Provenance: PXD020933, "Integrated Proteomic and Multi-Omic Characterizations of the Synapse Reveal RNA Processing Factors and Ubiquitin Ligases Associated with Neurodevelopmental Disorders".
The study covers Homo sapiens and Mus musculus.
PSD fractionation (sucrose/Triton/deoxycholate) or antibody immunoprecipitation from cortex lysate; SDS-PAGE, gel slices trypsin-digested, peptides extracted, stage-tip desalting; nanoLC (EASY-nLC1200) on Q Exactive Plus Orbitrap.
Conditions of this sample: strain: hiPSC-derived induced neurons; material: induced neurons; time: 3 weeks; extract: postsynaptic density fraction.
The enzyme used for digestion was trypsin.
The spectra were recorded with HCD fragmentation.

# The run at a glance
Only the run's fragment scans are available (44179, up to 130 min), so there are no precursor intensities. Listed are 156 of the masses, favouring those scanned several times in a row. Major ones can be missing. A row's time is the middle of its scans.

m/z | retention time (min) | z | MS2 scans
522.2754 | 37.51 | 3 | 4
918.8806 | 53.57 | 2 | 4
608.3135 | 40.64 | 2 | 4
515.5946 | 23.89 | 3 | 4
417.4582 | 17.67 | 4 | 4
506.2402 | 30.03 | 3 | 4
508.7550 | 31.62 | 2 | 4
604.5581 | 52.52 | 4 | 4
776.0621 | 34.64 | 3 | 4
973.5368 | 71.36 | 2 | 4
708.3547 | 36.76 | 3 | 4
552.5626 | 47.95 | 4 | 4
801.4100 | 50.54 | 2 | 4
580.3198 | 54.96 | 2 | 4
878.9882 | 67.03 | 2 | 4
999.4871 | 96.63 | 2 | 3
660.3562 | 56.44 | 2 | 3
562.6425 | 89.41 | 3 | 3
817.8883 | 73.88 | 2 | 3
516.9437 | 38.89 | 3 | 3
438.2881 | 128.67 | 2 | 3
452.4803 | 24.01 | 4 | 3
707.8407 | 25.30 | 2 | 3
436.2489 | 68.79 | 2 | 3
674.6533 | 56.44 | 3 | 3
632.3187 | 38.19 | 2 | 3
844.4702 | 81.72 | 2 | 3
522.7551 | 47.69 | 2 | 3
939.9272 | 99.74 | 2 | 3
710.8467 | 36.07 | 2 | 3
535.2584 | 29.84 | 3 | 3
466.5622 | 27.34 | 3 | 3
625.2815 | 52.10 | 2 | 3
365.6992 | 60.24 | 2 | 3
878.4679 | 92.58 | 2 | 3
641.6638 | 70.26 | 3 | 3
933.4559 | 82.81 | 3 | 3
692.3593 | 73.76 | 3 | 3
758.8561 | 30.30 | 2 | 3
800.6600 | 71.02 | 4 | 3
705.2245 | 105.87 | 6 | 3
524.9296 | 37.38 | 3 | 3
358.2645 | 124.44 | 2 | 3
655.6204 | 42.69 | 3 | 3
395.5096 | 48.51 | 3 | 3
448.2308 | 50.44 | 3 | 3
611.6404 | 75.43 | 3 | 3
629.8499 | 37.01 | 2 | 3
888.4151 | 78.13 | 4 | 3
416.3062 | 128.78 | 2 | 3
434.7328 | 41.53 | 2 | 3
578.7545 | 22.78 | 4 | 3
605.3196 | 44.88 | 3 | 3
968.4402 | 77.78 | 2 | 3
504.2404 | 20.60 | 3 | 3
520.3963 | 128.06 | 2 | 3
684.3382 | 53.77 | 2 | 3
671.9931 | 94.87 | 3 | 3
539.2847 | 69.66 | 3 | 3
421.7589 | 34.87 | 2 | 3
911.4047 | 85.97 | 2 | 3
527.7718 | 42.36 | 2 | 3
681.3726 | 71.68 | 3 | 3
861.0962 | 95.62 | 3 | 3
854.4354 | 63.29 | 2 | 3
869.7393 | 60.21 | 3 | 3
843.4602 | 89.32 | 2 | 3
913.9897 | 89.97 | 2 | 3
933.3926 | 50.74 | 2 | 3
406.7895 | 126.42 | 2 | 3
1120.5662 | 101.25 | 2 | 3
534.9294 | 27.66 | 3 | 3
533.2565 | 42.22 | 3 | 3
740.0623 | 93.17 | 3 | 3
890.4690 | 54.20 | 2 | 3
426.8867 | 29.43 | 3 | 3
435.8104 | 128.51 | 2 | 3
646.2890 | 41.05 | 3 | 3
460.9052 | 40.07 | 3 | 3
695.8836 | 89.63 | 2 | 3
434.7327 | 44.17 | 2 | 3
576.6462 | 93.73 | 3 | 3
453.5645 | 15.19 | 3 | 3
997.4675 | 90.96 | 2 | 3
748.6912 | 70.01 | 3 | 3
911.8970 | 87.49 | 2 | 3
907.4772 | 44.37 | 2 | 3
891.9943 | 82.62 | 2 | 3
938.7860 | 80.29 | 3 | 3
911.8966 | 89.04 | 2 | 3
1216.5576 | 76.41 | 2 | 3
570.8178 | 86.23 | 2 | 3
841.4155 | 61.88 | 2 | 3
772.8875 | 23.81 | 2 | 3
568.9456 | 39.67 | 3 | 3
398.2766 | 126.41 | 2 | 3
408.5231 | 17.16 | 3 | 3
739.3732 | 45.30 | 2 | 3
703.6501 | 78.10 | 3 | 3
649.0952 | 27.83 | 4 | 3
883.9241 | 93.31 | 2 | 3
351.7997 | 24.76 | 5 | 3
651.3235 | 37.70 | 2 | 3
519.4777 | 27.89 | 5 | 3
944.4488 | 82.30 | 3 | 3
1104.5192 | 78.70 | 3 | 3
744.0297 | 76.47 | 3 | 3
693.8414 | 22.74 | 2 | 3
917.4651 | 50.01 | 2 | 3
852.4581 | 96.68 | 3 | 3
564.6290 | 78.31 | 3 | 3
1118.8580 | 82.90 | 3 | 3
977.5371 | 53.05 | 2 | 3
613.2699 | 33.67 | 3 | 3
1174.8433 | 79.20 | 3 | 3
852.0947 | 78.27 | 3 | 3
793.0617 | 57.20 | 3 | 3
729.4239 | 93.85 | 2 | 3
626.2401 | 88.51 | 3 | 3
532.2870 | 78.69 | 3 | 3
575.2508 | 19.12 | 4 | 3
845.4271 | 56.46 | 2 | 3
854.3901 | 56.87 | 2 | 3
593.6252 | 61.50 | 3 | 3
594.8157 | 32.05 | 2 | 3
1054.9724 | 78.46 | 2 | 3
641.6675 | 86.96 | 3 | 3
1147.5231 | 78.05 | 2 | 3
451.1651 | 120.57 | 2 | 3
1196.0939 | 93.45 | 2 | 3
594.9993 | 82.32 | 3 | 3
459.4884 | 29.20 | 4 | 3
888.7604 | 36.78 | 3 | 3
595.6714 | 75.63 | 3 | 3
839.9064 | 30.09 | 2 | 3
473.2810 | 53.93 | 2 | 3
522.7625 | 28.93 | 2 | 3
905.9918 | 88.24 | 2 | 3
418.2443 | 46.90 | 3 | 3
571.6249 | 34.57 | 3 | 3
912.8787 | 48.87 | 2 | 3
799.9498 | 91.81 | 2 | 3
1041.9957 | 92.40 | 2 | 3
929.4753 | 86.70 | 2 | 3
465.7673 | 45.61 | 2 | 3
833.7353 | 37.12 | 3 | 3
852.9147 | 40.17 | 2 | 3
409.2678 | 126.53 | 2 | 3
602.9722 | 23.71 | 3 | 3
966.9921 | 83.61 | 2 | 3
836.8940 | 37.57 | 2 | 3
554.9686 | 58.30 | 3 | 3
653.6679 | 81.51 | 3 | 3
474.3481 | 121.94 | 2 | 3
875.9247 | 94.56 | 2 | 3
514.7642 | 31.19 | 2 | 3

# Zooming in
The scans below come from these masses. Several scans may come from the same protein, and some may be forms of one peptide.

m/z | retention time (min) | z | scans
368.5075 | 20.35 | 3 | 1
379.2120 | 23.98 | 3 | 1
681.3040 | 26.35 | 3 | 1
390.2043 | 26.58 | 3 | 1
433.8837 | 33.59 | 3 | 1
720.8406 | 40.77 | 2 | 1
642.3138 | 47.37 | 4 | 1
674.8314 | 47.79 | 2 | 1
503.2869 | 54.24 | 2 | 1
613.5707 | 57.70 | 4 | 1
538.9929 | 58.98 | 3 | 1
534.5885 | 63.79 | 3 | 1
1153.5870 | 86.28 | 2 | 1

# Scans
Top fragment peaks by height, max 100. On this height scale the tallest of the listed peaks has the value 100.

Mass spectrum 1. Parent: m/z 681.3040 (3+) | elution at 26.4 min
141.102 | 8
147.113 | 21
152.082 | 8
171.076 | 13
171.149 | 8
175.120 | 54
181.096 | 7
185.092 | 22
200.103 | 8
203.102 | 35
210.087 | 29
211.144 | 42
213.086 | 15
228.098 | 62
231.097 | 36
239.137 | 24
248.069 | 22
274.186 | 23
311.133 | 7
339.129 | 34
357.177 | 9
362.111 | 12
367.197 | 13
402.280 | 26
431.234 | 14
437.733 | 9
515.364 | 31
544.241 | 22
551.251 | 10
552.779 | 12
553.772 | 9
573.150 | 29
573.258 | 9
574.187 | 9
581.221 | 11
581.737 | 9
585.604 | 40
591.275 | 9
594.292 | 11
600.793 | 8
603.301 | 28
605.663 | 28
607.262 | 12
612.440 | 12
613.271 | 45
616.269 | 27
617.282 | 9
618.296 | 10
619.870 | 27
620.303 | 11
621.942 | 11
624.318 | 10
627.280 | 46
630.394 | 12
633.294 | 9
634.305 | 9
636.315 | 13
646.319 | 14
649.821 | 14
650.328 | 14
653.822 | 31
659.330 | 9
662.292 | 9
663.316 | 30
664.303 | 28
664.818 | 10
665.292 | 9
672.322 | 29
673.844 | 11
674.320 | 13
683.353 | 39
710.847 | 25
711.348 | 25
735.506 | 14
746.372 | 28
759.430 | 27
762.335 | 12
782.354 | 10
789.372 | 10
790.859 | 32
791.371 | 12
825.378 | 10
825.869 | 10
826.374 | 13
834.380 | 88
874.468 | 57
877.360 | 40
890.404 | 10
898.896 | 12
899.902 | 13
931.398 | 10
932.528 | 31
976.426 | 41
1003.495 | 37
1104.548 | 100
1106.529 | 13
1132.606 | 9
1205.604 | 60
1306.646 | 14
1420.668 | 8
Top candidate: GSTESC[+57.0215]NTTTEDEDLKVR
Probability: 99%
Interpreted peaks:
* 175.120 = y(1)
* 228.098 = b(3)-H2O
* 274.186 = y(2)
* 362.111 = internal-SC[+57.0215]N
* 402.280 = y(3)
* 437.733 = y(7)++
* 515.364 = y(4)
* 552.779 = y(9)++
* 594.292 = y(10)-H2O++
* 603.301 = y(10)++
* 630.394 = y(5)
* 653.822 = y(11)++
* 662.292 = y(17)+++
* 710.847 = y(12)++
* 711.348 = y(12)++ 13C
* 759.430 = y(6)
* 782.354 = y(13)-NH3++
* 790.859 = y(13)++
* 825.378 = y(14)-H2O++
* 825.869 = y(14)-NH3++
* 826.374 = y(14)-NH3++ 13C
* 834.380 = y(14)++
* 874.468 = y(7)
* 898.896 = y(15)++
* 1003.495 = y(8)
* 1104.548 = y(9)
* 1205.604 = y(10)
* 1306.646 = y(11)
* 1420.668 = y(12)

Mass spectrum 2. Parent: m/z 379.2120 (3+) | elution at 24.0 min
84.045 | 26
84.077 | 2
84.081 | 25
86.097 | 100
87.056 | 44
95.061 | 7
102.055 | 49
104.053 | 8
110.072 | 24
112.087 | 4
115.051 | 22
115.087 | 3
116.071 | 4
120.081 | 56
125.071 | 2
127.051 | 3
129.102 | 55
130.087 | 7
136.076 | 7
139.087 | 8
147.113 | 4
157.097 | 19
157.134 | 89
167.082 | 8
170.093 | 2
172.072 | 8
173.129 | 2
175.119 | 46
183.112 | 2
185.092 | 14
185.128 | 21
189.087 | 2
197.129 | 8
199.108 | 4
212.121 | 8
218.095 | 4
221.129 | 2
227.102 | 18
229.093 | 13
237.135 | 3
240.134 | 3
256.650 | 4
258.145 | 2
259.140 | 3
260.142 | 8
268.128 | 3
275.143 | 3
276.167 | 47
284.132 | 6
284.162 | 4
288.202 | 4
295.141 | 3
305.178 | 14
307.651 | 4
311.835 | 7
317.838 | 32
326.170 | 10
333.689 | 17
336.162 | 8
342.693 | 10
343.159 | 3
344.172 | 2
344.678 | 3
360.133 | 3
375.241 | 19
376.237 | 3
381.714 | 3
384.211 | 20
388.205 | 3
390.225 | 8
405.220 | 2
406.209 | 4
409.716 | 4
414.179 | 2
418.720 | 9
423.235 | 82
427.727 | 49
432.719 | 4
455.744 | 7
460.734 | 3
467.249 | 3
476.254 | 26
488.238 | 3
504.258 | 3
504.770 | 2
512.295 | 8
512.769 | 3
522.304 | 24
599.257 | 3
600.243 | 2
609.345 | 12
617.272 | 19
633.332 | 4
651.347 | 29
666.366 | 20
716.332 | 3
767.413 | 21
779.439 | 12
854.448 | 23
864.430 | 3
Top candidate: ALPSTGPHSLR
Probability: 99%
Interpreted peaks:
* 86.097 = imm L/I
* 110.072 = imm H
* 112.087 = imm R-NH3
* 157.134 = a(2)
* 175.119 = y(1)
* 185.128 = b(2)
* 256.650 = y(4)++
* 288.202 = y(2)
* 305.178 = y(5)++
* 317.838 = y(9)+++
* 333.689 = y(6)++
* 343.159 = internal-PSTG
* 375.241 = y(3)
* 384.211 = y(7)++
* 418.720 = y(8)-H2O++
* 427.727 = y(8)++
* 467.249 = y(9)-H2O++
* 476.254 = y(9)++
* 512.295 = y(4)
* 609.345 = y(5)
* 666.366 = y(6)
* 767.413 = y(7)
* 854.448 = y(8)
Probable co-eluting peptide: GGNMKEVFTR, charge 3, m/z 380.19; its peaks: b(2) 115.051, b(3) 229.093, y(2) 276.167, b(4) 360.133, y(3) 423.235, y(4) 522.304, b(6) 617.272, y(5) 651.347, y(6) 779.439

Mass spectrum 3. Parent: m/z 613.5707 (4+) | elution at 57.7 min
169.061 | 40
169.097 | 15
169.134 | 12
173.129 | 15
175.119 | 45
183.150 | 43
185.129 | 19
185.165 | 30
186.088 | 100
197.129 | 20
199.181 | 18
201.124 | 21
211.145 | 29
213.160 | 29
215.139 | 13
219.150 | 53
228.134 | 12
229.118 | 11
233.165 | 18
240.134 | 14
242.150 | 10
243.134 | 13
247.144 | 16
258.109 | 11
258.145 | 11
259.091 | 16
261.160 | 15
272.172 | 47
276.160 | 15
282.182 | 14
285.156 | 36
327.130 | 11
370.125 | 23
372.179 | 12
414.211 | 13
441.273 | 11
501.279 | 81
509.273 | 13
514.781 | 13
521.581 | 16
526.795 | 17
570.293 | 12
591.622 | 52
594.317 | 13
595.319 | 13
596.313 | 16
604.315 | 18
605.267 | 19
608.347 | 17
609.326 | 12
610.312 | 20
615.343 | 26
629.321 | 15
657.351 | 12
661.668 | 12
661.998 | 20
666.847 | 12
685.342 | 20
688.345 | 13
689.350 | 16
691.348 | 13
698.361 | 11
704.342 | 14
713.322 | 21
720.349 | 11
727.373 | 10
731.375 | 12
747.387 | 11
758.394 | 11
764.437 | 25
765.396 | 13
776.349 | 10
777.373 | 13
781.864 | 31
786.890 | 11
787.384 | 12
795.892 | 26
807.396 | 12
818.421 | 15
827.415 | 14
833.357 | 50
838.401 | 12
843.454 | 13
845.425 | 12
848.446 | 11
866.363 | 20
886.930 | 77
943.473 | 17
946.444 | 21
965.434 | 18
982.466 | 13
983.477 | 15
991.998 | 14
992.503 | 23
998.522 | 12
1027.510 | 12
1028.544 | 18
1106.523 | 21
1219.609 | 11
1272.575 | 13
Top candidate: GQVLAPLPLHGVADHLGC[+57.0215]DPQTR
Probability: 90%
Runners-up: GQVLAPLPIHGVADHLGC[+57.0215]DPQTR 10%
These differ only by I and L, which have the same mass.
Interpreted peaks, assuming the first:
* 169.061 = b(2)-NH3
* 175.119 = y(1)
* 186.088 = b(2)
* 228.134 = internal-GVA
* 282.182 = internal-LAP
* 285.156 = b(3)
* 501.279 = y(4)
* 521.581 = y(14)+++
* 591.622 = y(16)+++
* 629.321 = y(17)+++
* 661.668 = y(18)+++
* 661.998 = y(18)+++ 13C
* 685.342 = y(19)+++
* 781.864 = y(14)++
* 833.357 = y(7)
* 838.401 = y(15)++
* 886.930 = y(16)++
* 943.473 = y(17)++
* 946.444 = y(8)
* 983.477 = y(18)-NH3++
* 991.998 = y(18)++
* 992.503 = y(18)++ 13C
* 1027.510 = y(19)++

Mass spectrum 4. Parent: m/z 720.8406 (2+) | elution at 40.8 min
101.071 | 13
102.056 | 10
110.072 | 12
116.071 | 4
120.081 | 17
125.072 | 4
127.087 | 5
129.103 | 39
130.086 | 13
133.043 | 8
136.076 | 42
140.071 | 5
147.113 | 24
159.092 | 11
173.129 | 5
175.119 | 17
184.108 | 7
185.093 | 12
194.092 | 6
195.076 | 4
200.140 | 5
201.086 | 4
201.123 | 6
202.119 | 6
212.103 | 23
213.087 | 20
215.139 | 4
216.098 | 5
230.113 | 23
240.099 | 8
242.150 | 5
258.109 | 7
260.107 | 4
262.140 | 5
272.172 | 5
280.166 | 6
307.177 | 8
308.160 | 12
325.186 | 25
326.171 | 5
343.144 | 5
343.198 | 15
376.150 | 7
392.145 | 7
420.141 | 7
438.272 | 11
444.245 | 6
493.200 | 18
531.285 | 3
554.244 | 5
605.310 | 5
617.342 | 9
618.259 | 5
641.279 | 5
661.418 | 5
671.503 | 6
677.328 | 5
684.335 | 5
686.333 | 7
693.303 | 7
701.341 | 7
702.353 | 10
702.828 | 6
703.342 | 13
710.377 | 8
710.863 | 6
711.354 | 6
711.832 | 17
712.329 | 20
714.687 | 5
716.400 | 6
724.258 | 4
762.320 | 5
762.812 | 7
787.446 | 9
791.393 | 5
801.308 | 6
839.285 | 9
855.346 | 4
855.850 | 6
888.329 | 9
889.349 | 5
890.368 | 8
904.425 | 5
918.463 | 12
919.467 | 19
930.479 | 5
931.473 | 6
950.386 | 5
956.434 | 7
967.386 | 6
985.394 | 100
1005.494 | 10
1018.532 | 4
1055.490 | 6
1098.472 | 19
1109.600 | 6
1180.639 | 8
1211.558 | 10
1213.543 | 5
Top candidate: QTILPSC[+57.0215]SYEDK
Probability: 99%
Interpreted peaks:
* 101.071 = a(1)
* 102.056 = imm E
* 129.103 = y(1)-H2O
* 130.086 = y(1)-NH3
* 133.043 = imm C(cam)
* 136.076 = imm Y
* 147.113 = y(1)
* 185.093 = internal-PS
* 202.119 = a(2)
* 212.103 = b(2)-H2O
* 213.087 = b(2)-NH3
* 215.139 = internal-TI
* 230.113 = b(2)
* 262.140 = y(2)
* 325.186 = b(3)-H2O
* 326.171 = b(3)-NH3
* 343.198 = b(3)
* 438.272 = b(4)-H2O
* 493.200 = y(8)++
* 554.244 = y(4)
* 641.279 = y(5)
* 711.832 = p-H2O++
* 712.329 = p-NH3++
* 724.258 = internal-PSC[+57.0215]SYE
* 801.308 = y(6)
* 888.329 = y(7)
* 967.386 = y(8)-H2O
* 985.394 = y(8)
* 1098.472 = y(9)
* 1211.558 = y(10)

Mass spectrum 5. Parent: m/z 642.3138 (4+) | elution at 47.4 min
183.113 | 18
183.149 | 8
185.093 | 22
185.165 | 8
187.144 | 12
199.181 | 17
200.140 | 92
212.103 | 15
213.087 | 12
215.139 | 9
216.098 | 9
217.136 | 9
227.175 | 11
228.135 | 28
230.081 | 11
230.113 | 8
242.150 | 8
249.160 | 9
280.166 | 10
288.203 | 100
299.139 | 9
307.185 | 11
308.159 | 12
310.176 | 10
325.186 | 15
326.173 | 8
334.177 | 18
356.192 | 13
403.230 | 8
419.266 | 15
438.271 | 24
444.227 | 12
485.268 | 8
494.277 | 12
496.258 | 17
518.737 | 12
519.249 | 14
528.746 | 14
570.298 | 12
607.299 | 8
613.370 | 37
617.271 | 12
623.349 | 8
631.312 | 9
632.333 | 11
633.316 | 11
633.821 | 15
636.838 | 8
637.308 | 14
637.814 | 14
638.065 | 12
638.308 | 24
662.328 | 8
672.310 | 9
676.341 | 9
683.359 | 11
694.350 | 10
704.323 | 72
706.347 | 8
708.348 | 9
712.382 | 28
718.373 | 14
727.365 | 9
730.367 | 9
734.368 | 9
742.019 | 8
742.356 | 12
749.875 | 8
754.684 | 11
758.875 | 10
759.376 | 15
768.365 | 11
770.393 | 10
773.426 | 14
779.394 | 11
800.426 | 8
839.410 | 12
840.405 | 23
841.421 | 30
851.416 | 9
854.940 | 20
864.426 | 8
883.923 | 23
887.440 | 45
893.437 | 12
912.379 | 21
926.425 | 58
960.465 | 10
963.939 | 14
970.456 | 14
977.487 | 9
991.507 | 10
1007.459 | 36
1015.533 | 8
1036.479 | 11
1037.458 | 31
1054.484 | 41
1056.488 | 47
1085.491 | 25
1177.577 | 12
Top candidate: QTILPSC[+57.0215]SYEDKEKPNC[+57.0215]LDLR
Probability: 99%
Interpreted peaks:
* 212.103 = b(2)-H2O
* 213.087 = b(2)-NH3
* 230.113 = b(2)
* 288.203 = y(2)
* 325.186 = b(3)-H2O
* 326.173 = b(3)-NH3
* 403.230 = y(3)
* 438.271 = b(4)-H2O
* 444.227 = y(7)++
* 623.349 = b(6)-NH3
* 636.838 = y(10)++
* 637.814 = p-H2O++++
* 638.065 = p-NH3++++
* 676.341 = y(5)
* 694.350 = y(11)++
* 704.323 = y(17)+++
* 742.019 = y(18)+++
* 742.356 = y(18)+++ 13C
* 749.875 = y(12)-H2O++
* 758.875 = y(12)++
* 759.376 = y(12)++ 13C
* 840.405 = b(14)++
* 883.923 = y(14)++
* 887.440 = b(8)
* 963.939 = y(15)++
* 1007.459 = y(16)++
* 1015.533 = y(8)

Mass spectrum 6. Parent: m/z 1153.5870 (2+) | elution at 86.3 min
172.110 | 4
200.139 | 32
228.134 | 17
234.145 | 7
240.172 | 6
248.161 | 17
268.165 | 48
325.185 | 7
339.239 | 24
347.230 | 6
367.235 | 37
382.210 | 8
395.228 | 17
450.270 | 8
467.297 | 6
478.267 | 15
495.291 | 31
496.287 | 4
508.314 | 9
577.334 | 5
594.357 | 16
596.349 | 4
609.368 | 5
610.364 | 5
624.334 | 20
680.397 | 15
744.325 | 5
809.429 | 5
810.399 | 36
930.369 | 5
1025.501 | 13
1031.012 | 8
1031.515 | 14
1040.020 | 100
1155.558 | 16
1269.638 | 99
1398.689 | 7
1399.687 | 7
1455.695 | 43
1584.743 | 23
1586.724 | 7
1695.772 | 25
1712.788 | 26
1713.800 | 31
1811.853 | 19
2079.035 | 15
Top candidate: NLPGLVQEGEPFSEEATLFTK
Probability: 99%
Interpreted peaks:
* 200.139 = a(2)
* 228.134 = b(2)
* 248.161 = y(2)
* 268.165 = internal-LPG
* 325.185 = b(3)
* 367.235 = internal-PGLV
* 382.210 = b(4)
* 395.228 = y(3)
* 467.297 = a(5)
* 478.267 = b(5)-NH3
* 495.291 = b(5)
* 508.314 = y(4)
* 577.334 = b(6)-NH3
* 594.357 = b(6)
* 609.368 = y(5)
* 624.334 = internal-PGLVQE
* 680.397 = y(6)
* 809.429 = y(7)
* 1025.501 = y(9)
* 1031.012 = y(19)-H2O++
* 1031.515 = y(19)-NH3++
* 1040.020 = y(19)++
* 1155.558 = y(10)-NH3
* 1269.638 = y(11)
* 1398.689 = y(12)
* 1399.687 = y(12) 13C
* 1455.695 = y(13)
* 1584.743 = y(14)
* 1695.772 = y(15)-NH3
* 1712.788 = y(15)
* 1713.800 = y(15) 13C
* 1811.853 = y(16)
* 2079.035 = y(19)

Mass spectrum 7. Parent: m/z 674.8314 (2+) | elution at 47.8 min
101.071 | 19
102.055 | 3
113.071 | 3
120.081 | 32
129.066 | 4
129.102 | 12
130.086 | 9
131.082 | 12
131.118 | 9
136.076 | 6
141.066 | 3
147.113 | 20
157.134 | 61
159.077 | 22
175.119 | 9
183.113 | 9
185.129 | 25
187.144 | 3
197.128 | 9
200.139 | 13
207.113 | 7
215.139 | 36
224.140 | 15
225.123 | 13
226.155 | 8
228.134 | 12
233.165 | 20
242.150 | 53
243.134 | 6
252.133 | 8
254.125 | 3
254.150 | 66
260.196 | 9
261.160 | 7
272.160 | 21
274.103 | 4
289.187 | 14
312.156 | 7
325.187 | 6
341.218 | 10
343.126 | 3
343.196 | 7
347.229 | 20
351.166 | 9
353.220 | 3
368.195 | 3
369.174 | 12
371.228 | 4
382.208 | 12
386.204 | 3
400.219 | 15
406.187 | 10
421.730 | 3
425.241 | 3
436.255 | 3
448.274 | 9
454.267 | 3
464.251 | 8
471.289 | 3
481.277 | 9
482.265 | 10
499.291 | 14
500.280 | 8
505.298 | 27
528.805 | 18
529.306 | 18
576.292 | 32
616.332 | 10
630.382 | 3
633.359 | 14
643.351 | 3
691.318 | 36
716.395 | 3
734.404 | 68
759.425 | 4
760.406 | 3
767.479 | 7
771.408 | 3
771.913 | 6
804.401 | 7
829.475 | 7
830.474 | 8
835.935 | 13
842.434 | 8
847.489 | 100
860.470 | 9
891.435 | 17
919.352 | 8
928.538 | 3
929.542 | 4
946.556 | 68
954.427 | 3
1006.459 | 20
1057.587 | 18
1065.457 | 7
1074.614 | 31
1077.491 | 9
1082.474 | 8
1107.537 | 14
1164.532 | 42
Top candidate: AISADSIDGIC[+57.0215]AR
Probability: 99%
Interpreted peaks:
* 157.134 = a(2)
* 175.119 = y(1)
* 185.129 = b(2)
* 254.150 = b(3)-H2O
* 272.160 = b(3)
* 274.103 = internal-SAD
* 325.187 = b(4)-H2O
* 343.196 = b(4)
* 406.187 = y(3)
* 576.292 = y(5)
* 691.318 = y(6)
* 804.401 = y(7)
* 891.435 = y(8)
* 1006.459 = y(9)
* 1077.491 = y(10)
* 1164.532 = y(11)
Probable co-eluting peptide: GTIQVITQGTSLK, charge 2, m/z 673.39; its peaks: y(1) 147.113, b(2) 159.077, y(2) 260.196, y(3) 347.229, b(4) 400.219, y(4) 448.274, y(5) 505.298, y(6) 633.359, y(7) 734.404, y(8) 847.489, y(9) 946.556, y(10) 1074.614

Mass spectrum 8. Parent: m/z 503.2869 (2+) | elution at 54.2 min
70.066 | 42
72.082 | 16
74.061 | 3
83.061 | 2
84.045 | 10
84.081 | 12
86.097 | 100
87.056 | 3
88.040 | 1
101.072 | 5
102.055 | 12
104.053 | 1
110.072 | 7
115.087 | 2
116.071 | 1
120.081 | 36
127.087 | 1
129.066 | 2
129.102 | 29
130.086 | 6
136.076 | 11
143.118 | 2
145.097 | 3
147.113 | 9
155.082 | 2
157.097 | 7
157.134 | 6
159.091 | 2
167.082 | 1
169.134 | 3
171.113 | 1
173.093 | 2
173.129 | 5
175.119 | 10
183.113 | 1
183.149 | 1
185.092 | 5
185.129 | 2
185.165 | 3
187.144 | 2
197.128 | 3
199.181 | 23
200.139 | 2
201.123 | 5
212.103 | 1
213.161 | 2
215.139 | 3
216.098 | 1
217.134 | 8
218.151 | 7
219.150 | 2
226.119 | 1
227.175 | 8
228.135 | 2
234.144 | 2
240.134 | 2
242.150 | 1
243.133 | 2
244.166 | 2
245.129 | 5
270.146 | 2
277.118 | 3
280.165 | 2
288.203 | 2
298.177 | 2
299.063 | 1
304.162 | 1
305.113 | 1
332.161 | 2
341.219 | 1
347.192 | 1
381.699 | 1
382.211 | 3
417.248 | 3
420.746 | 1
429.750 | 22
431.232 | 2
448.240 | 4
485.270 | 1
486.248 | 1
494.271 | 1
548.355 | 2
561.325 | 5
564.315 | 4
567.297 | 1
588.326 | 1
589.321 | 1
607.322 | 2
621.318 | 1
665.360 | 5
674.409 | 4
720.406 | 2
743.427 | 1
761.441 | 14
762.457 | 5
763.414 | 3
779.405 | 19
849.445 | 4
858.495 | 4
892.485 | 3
Top candidate: FPSLLTEAK
Probability: 99%
Interpreted peaks:
* 70.066 = imm P
* 74.061 = imm T
* 84.045 = imm E-H2O
* 84.081 = imm K-NH3
* 86.097 = imm L/I
* 102.055 = imm E
* 120.081 = imm F
* 129.102 = y(1)-H2O
* 130.086 = y(1)-NH3
* 147.113 = y(1)
* 157.097 = internal-PS-CO
* 167.082 = internal-PS-H2O
* 185.092 = internal-PS
* 187.144 = internal-LT-CO
* 197.128 = internal-LT-H2O
* 199.181 = internal-LL-CO
* 200.139 = y(2)-H2O
* 201.123 = y(2)-NH3
* 215.139 = internal-LT
* 217.134 = a(2)
* 218.151 = y(2)
* 227.175 = internal-LL
* 245.129 = b(2)
* 280.165 = internal-PSL-H2O
* 298.177 = internal-PSL
* 304.162 = a(3)
* 332.161 = b(3)
* 347.192 = y(3)
* 420.746 = y(8)-H2O++
* 429.750 = y(8)++
* 448.240 = y(4)
* 561.325 = y(5)
* 674.409 = y(6)
* 743.427 = y(7)-H2O
* 761.441 = y(7)
* 858.495 = y(8)

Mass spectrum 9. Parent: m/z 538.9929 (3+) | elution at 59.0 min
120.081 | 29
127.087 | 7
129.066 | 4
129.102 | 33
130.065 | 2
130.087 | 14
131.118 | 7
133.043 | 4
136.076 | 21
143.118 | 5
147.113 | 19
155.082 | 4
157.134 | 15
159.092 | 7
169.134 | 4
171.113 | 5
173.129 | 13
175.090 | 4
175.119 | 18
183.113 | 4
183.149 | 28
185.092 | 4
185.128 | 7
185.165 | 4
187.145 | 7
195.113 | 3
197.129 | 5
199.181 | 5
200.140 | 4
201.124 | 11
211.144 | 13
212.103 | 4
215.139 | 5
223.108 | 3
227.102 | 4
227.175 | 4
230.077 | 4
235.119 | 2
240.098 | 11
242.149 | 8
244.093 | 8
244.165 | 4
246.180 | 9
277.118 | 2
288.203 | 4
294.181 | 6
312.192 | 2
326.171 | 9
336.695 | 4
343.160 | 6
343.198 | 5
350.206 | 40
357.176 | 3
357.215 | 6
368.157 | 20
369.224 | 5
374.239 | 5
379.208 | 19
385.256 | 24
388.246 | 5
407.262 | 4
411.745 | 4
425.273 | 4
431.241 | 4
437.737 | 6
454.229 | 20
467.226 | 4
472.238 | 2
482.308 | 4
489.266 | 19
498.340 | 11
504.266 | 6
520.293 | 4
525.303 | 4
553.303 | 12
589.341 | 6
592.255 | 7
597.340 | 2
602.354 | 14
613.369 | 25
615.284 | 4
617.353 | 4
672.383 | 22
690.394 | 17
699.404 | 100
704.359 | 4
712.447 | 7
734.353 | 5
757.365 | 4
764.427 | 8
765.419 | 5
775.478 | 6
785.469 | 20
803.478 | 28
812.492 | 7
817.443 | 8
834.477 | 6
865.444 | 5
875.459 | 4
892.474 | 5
Top candidate: LQHPLTILPIDQVK
Probability: 99%
Interpreted peaks:
* 129.102 = y(1)-H2O
* 130.087 = y(1)-NH3
* 147.113 = y(1)
* 242.149 = b(2)
* 246.180 = y(2)
* 294.181 = internal-PLT-H2O
* 312.192 = internal-PLT
* 326.171 = internal-PID
* 336.695 = b(6)-H2O++
* 343.160 = internal-DQV
* 350.206 = y(6)++
* 357.176 = internal-IDQ
* 357.215 = y(3)-NH3
* 374.239 = y(3)
* 379.208 = b(3)
* 425.273 = internal-PLTI
* 454.229 = internal-PIDQ
* 472.238 = y(4)-NH3
* 489.266 = y(4)
* 553.303 = internal-PIDQV
* 589.341 = b(5)
* 602.354 = y(5)
* 672.383 = b(6)-H2O
* 690.394 = b(6)
* 699.404 = y(6)
* 775.478 = a(7)
* 785.469 = b(7)-H2O
* 803.478 = b(7)
* 812.492 = y(7)

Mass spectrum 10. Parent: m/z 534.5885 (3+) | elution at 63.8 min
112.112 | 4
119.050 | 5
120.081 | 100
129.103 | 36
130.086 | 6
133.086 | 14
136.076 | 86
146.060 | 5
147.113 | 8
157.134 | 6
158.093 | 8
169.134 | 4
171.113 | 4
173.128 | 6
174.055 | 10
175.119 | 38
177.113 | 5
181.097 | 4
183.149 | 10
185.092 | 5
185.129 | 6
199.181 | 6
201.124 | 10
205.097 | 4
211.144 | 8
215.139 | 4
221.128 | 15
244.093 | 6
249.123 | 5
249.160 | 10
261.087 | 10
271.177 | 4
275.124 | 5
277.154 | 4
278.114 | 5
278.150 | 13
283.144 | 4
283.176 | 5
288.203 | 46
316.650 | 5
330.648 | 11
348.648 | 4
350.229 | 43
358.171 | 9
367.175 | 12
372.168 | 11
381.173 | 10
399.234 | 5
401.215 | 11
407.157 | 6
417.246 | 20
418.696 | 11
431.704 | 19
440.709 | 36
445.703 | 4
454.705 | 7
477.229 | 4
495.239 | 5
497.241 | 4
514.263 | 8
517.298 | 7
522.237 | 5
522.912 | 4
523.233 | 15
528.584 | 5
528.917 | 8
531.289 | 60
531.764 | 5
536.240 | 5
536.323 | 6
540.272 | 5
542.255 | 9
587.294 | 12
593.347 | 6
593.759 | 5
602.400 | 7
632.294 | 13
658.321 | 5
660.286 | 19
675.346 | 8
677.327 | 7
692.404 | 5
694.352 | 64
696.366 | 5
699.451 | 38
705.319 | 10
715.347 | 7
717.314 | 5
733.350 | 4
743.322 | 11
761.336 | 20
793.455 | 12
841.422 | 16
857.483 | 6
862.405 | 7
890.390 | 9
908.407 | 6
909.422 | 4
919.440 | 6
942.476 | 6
Top candidate: not identified

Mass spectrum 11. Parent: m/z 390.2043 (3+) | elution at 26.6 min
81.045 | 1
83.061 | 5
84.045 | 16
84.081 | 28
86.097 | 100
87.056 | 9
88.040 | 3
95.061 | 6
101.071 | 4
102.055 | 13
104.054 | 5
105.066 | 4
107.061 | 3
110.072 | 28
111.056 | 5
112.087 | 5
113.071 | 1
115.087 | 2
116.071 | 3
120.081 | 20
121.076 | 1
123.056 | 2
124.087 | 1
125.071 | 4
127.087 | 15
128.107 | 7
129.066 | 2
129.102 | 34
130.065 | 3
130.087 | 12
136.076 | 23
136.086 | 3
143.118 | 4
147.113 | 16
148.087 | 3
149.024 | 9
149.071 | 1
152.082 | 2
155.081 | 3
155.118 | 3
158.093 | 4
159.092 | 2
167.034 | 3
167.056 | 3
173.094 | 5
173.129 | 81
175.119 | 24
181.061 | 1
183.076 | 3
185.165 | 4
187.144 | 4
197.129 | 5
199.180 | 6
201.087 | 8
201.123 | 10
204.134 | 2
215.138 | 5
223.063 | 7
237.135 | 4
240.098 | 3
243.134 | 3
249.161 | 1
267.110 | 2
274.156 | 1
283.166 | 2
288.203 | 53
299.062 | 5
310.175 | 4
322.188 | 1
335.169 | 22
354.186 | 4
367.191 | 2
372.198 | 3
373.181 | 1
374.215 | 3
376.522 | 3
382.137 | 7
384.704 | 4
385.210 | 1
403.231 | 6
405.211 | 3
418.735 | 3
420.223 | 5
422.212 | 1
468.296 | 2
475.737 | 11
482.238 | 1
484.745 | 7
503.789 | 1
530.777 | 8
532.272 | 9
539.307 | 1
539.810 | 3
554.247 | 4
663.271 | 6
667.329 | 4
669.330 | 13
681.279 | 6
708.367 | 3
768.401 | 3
Top candidate: SIEAVHEDIR
Probability: 99%
Interpreted peaks:
* 84.045 = imm E-H2O
* 86.097 = imm L/I
* 88.040 = imm D
* 102.055 = imm E
* 110.072 = imm H
* 112.087 = imm R-NH3
* 158.093 = y(1)-NH3
* 173.094 = internal-EA-CO
* 173.129 = a(2)
* 175.119 = y(1)
* 183.076 = internal-EA-H2O
* 201.087 = internal-EA
* 201.123 = b(2)
* 215.138 = internal-IE-CO
* 237.135 = internal-VH
* 243.134 = internal-IE
* 267.110 = internal-HE
* 288.203 = y(2)
* 335.169 = y(5)++
* 382.137 = internal-HED
* 384.704 = y(6)++
* 403.231 = y(3)
* 420.223 = y(7)++
* 475.737 = y(8)-H2O++
* 484.745 = y(8)++
* 532.272 = y(4)
* 669.330 = y(5)
* 768.401 = y(6)

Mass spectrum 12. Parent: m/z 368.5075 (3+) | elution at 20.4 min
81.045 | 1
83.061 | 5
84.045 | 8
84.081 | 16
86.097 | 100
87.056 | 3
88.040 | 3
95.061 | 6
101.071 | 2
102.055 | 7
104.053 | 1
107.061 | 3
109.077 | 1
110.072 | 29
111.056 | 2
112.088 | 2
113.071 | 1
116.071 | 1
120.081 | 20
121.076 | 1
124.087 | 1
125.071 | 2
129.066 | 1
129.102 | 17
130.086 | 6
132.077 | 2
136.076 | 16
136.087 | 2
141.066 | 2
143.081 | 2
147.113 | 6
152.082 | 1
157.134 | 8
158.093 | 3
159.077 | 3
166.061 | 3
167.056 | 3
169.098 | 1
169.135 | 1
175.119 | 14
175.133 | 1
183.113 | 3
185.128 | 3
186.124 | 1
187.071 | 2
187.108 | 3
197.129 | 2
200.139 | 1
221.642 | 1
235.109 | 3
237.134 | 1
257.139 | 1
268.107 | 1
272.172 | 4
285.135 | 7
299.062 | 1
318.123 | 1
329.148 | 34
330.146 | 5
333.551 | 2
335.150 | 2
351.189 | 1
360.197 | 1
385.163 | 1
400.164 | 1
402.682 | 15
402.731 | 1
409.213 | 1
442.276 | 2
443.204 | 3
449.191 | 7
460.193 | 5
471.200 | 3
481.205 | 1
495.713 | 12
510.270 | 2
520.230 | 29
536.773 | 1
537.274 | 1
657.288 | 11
Top candidate: LADFHANC[+57.0215]R
Probability: 99%
Interpreted peaks:
* 86.097 = imm L/I
* 87.056 = imm N
* 88.040 = imm D
* 110.072 = imm H
* 112.088 = imm R-NH3
* 120.081 = imm F
* 157.134 = a(2)
* 158.093 = y(1)-NH3
* 159.077 = internal-AD-CO
* 175.119 = y(1)
* 185.128 = b(2)
* 187.071 = internal-AD
* 257.139 = internal-FH-CO
* 285.135 = internal-FH
* 318.123 = y(2)-NH3
* 329.148 = y(5)++
* 335.150 = y(2)
* 400.164 = internal-DFH
* 402.682 = y(6)++
* 449.191 = y(3)
* 460.193 = y(7)++
* 471.200 = internal-ADFH
* 495.713 = y(8)++
* 520.230 = y(4)
* 657.288 = y(5)

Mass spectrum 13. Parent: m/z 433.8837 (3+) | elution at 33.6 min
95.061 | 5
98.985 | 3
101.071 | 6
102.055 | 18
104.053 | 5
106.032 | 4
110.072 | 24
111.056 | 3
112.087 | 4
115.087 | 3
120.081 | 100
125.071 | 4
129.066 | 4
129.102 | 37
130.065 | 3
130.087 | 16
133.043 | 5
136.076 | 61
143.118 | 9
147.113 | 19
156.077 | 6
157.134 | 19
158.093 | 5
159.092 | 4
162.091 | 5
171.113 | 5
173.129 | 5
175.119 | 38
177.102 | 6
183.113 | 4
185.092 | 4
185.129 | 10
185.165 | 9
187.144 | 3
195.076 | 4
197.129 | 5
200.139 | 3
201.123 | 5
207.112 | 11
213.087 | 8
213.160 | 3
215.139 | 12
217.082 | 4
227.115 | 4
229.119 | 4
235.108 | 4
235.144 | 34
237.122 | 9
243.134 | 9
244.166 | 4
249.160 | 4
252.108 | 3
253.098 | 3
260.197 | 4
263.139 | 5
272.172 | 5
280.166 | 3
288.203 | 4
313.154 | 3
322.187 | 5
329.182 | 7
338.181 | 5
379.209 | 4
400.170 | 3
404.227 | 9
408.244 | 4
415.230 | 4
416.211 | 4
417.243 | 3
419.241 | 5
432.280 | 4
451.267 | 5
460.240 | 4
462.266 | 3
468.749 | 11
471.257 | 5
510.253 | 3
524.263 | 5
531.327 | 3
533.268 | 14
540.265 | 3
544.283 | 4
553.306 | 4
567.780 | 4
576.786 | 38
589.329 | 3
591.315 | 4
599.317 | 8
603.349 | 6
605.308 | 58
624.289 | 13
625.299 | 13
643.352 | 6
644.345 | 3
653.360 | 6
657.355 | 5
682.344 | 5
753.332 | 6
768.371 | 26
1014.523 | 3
Top candidate: FSEEFVETRR
Probability: 99%
Interpreted peaks:
* 102.055 = imm E
* 112.087 = imm R-NH3
* 120.081 = imm F
* 158.093 = y(1)-NH3
* 175.119 = y(1)
* 207.112 = a(2)
* 235.108 = b(2)
* 404.227 = y(6)++
* 460.240 = y(7)-NH3++
* 468.749 = y(7)++
* 524.263 = y(8)-H2O++
* 533.268 = y(8)++
* 544.283 = y(4)-NH3
* 567.780 = y(9)-H2O++
* 576.786 = y(9)++
* 643.352 = y(5)-NH3

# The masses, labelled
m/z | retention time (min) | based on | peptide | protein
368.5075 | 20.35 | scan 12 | LADFHANC[+57.0215]R | GFRA2
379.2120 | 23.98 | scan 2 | ALPSTGPHSLR | SNX30
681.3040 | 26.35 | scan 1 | GSTESC[+57.0215]NTTTEDEDLKVR | a variant or close relative of CAMK2G
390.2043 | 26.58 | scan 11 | SIEAVHEDIR | DTYMK
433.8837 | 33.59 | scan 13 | FSEEFVETRR | SNX30
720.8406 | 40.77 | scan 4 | QTILPSC[+57.0215]SYEDK | GFRA2
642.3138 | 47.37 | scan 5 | QTILPSC[+57.0215]SYEDKEKPNC[+57.0215]LDLR | GFRA2
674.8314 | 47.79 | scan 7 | AISADSIDGIC[+57.0215]AR | DCUN1D3
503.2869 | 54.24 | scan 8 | FPSLLTEAK | DCUN1D3
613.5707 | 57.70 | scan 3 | GQVLAPLPLHGVADHLGC[+57.0215]DPQTR | RNF130
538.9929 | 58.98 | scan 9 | LQHPLTILPIDQVK | SPRY4
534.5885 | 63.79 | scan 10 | not assigned | -
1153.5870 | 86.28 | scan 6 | NLPGLVQEGEPFSEEATLFTK | SND1

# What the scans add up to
- Scans 2 and 13: 2 peptides of Sorting nexin-30 (SNX30, Q5VWJ9). These scans cover residues 8-18 and 168-177 of its 437 residues.
- Scans 4, 5 and 12: 3 peptides of GDNF family receptor alpha-2 (GFRA2, O00451). These scans cover residues 235-255 and 268-276 of its 464 residues.
- Scans 7 and 8: 2 peptides of DCN1-like protein 3 (DCUN1D3, Q8IWE4). These scans cover residues 153-174 of its 304 residues.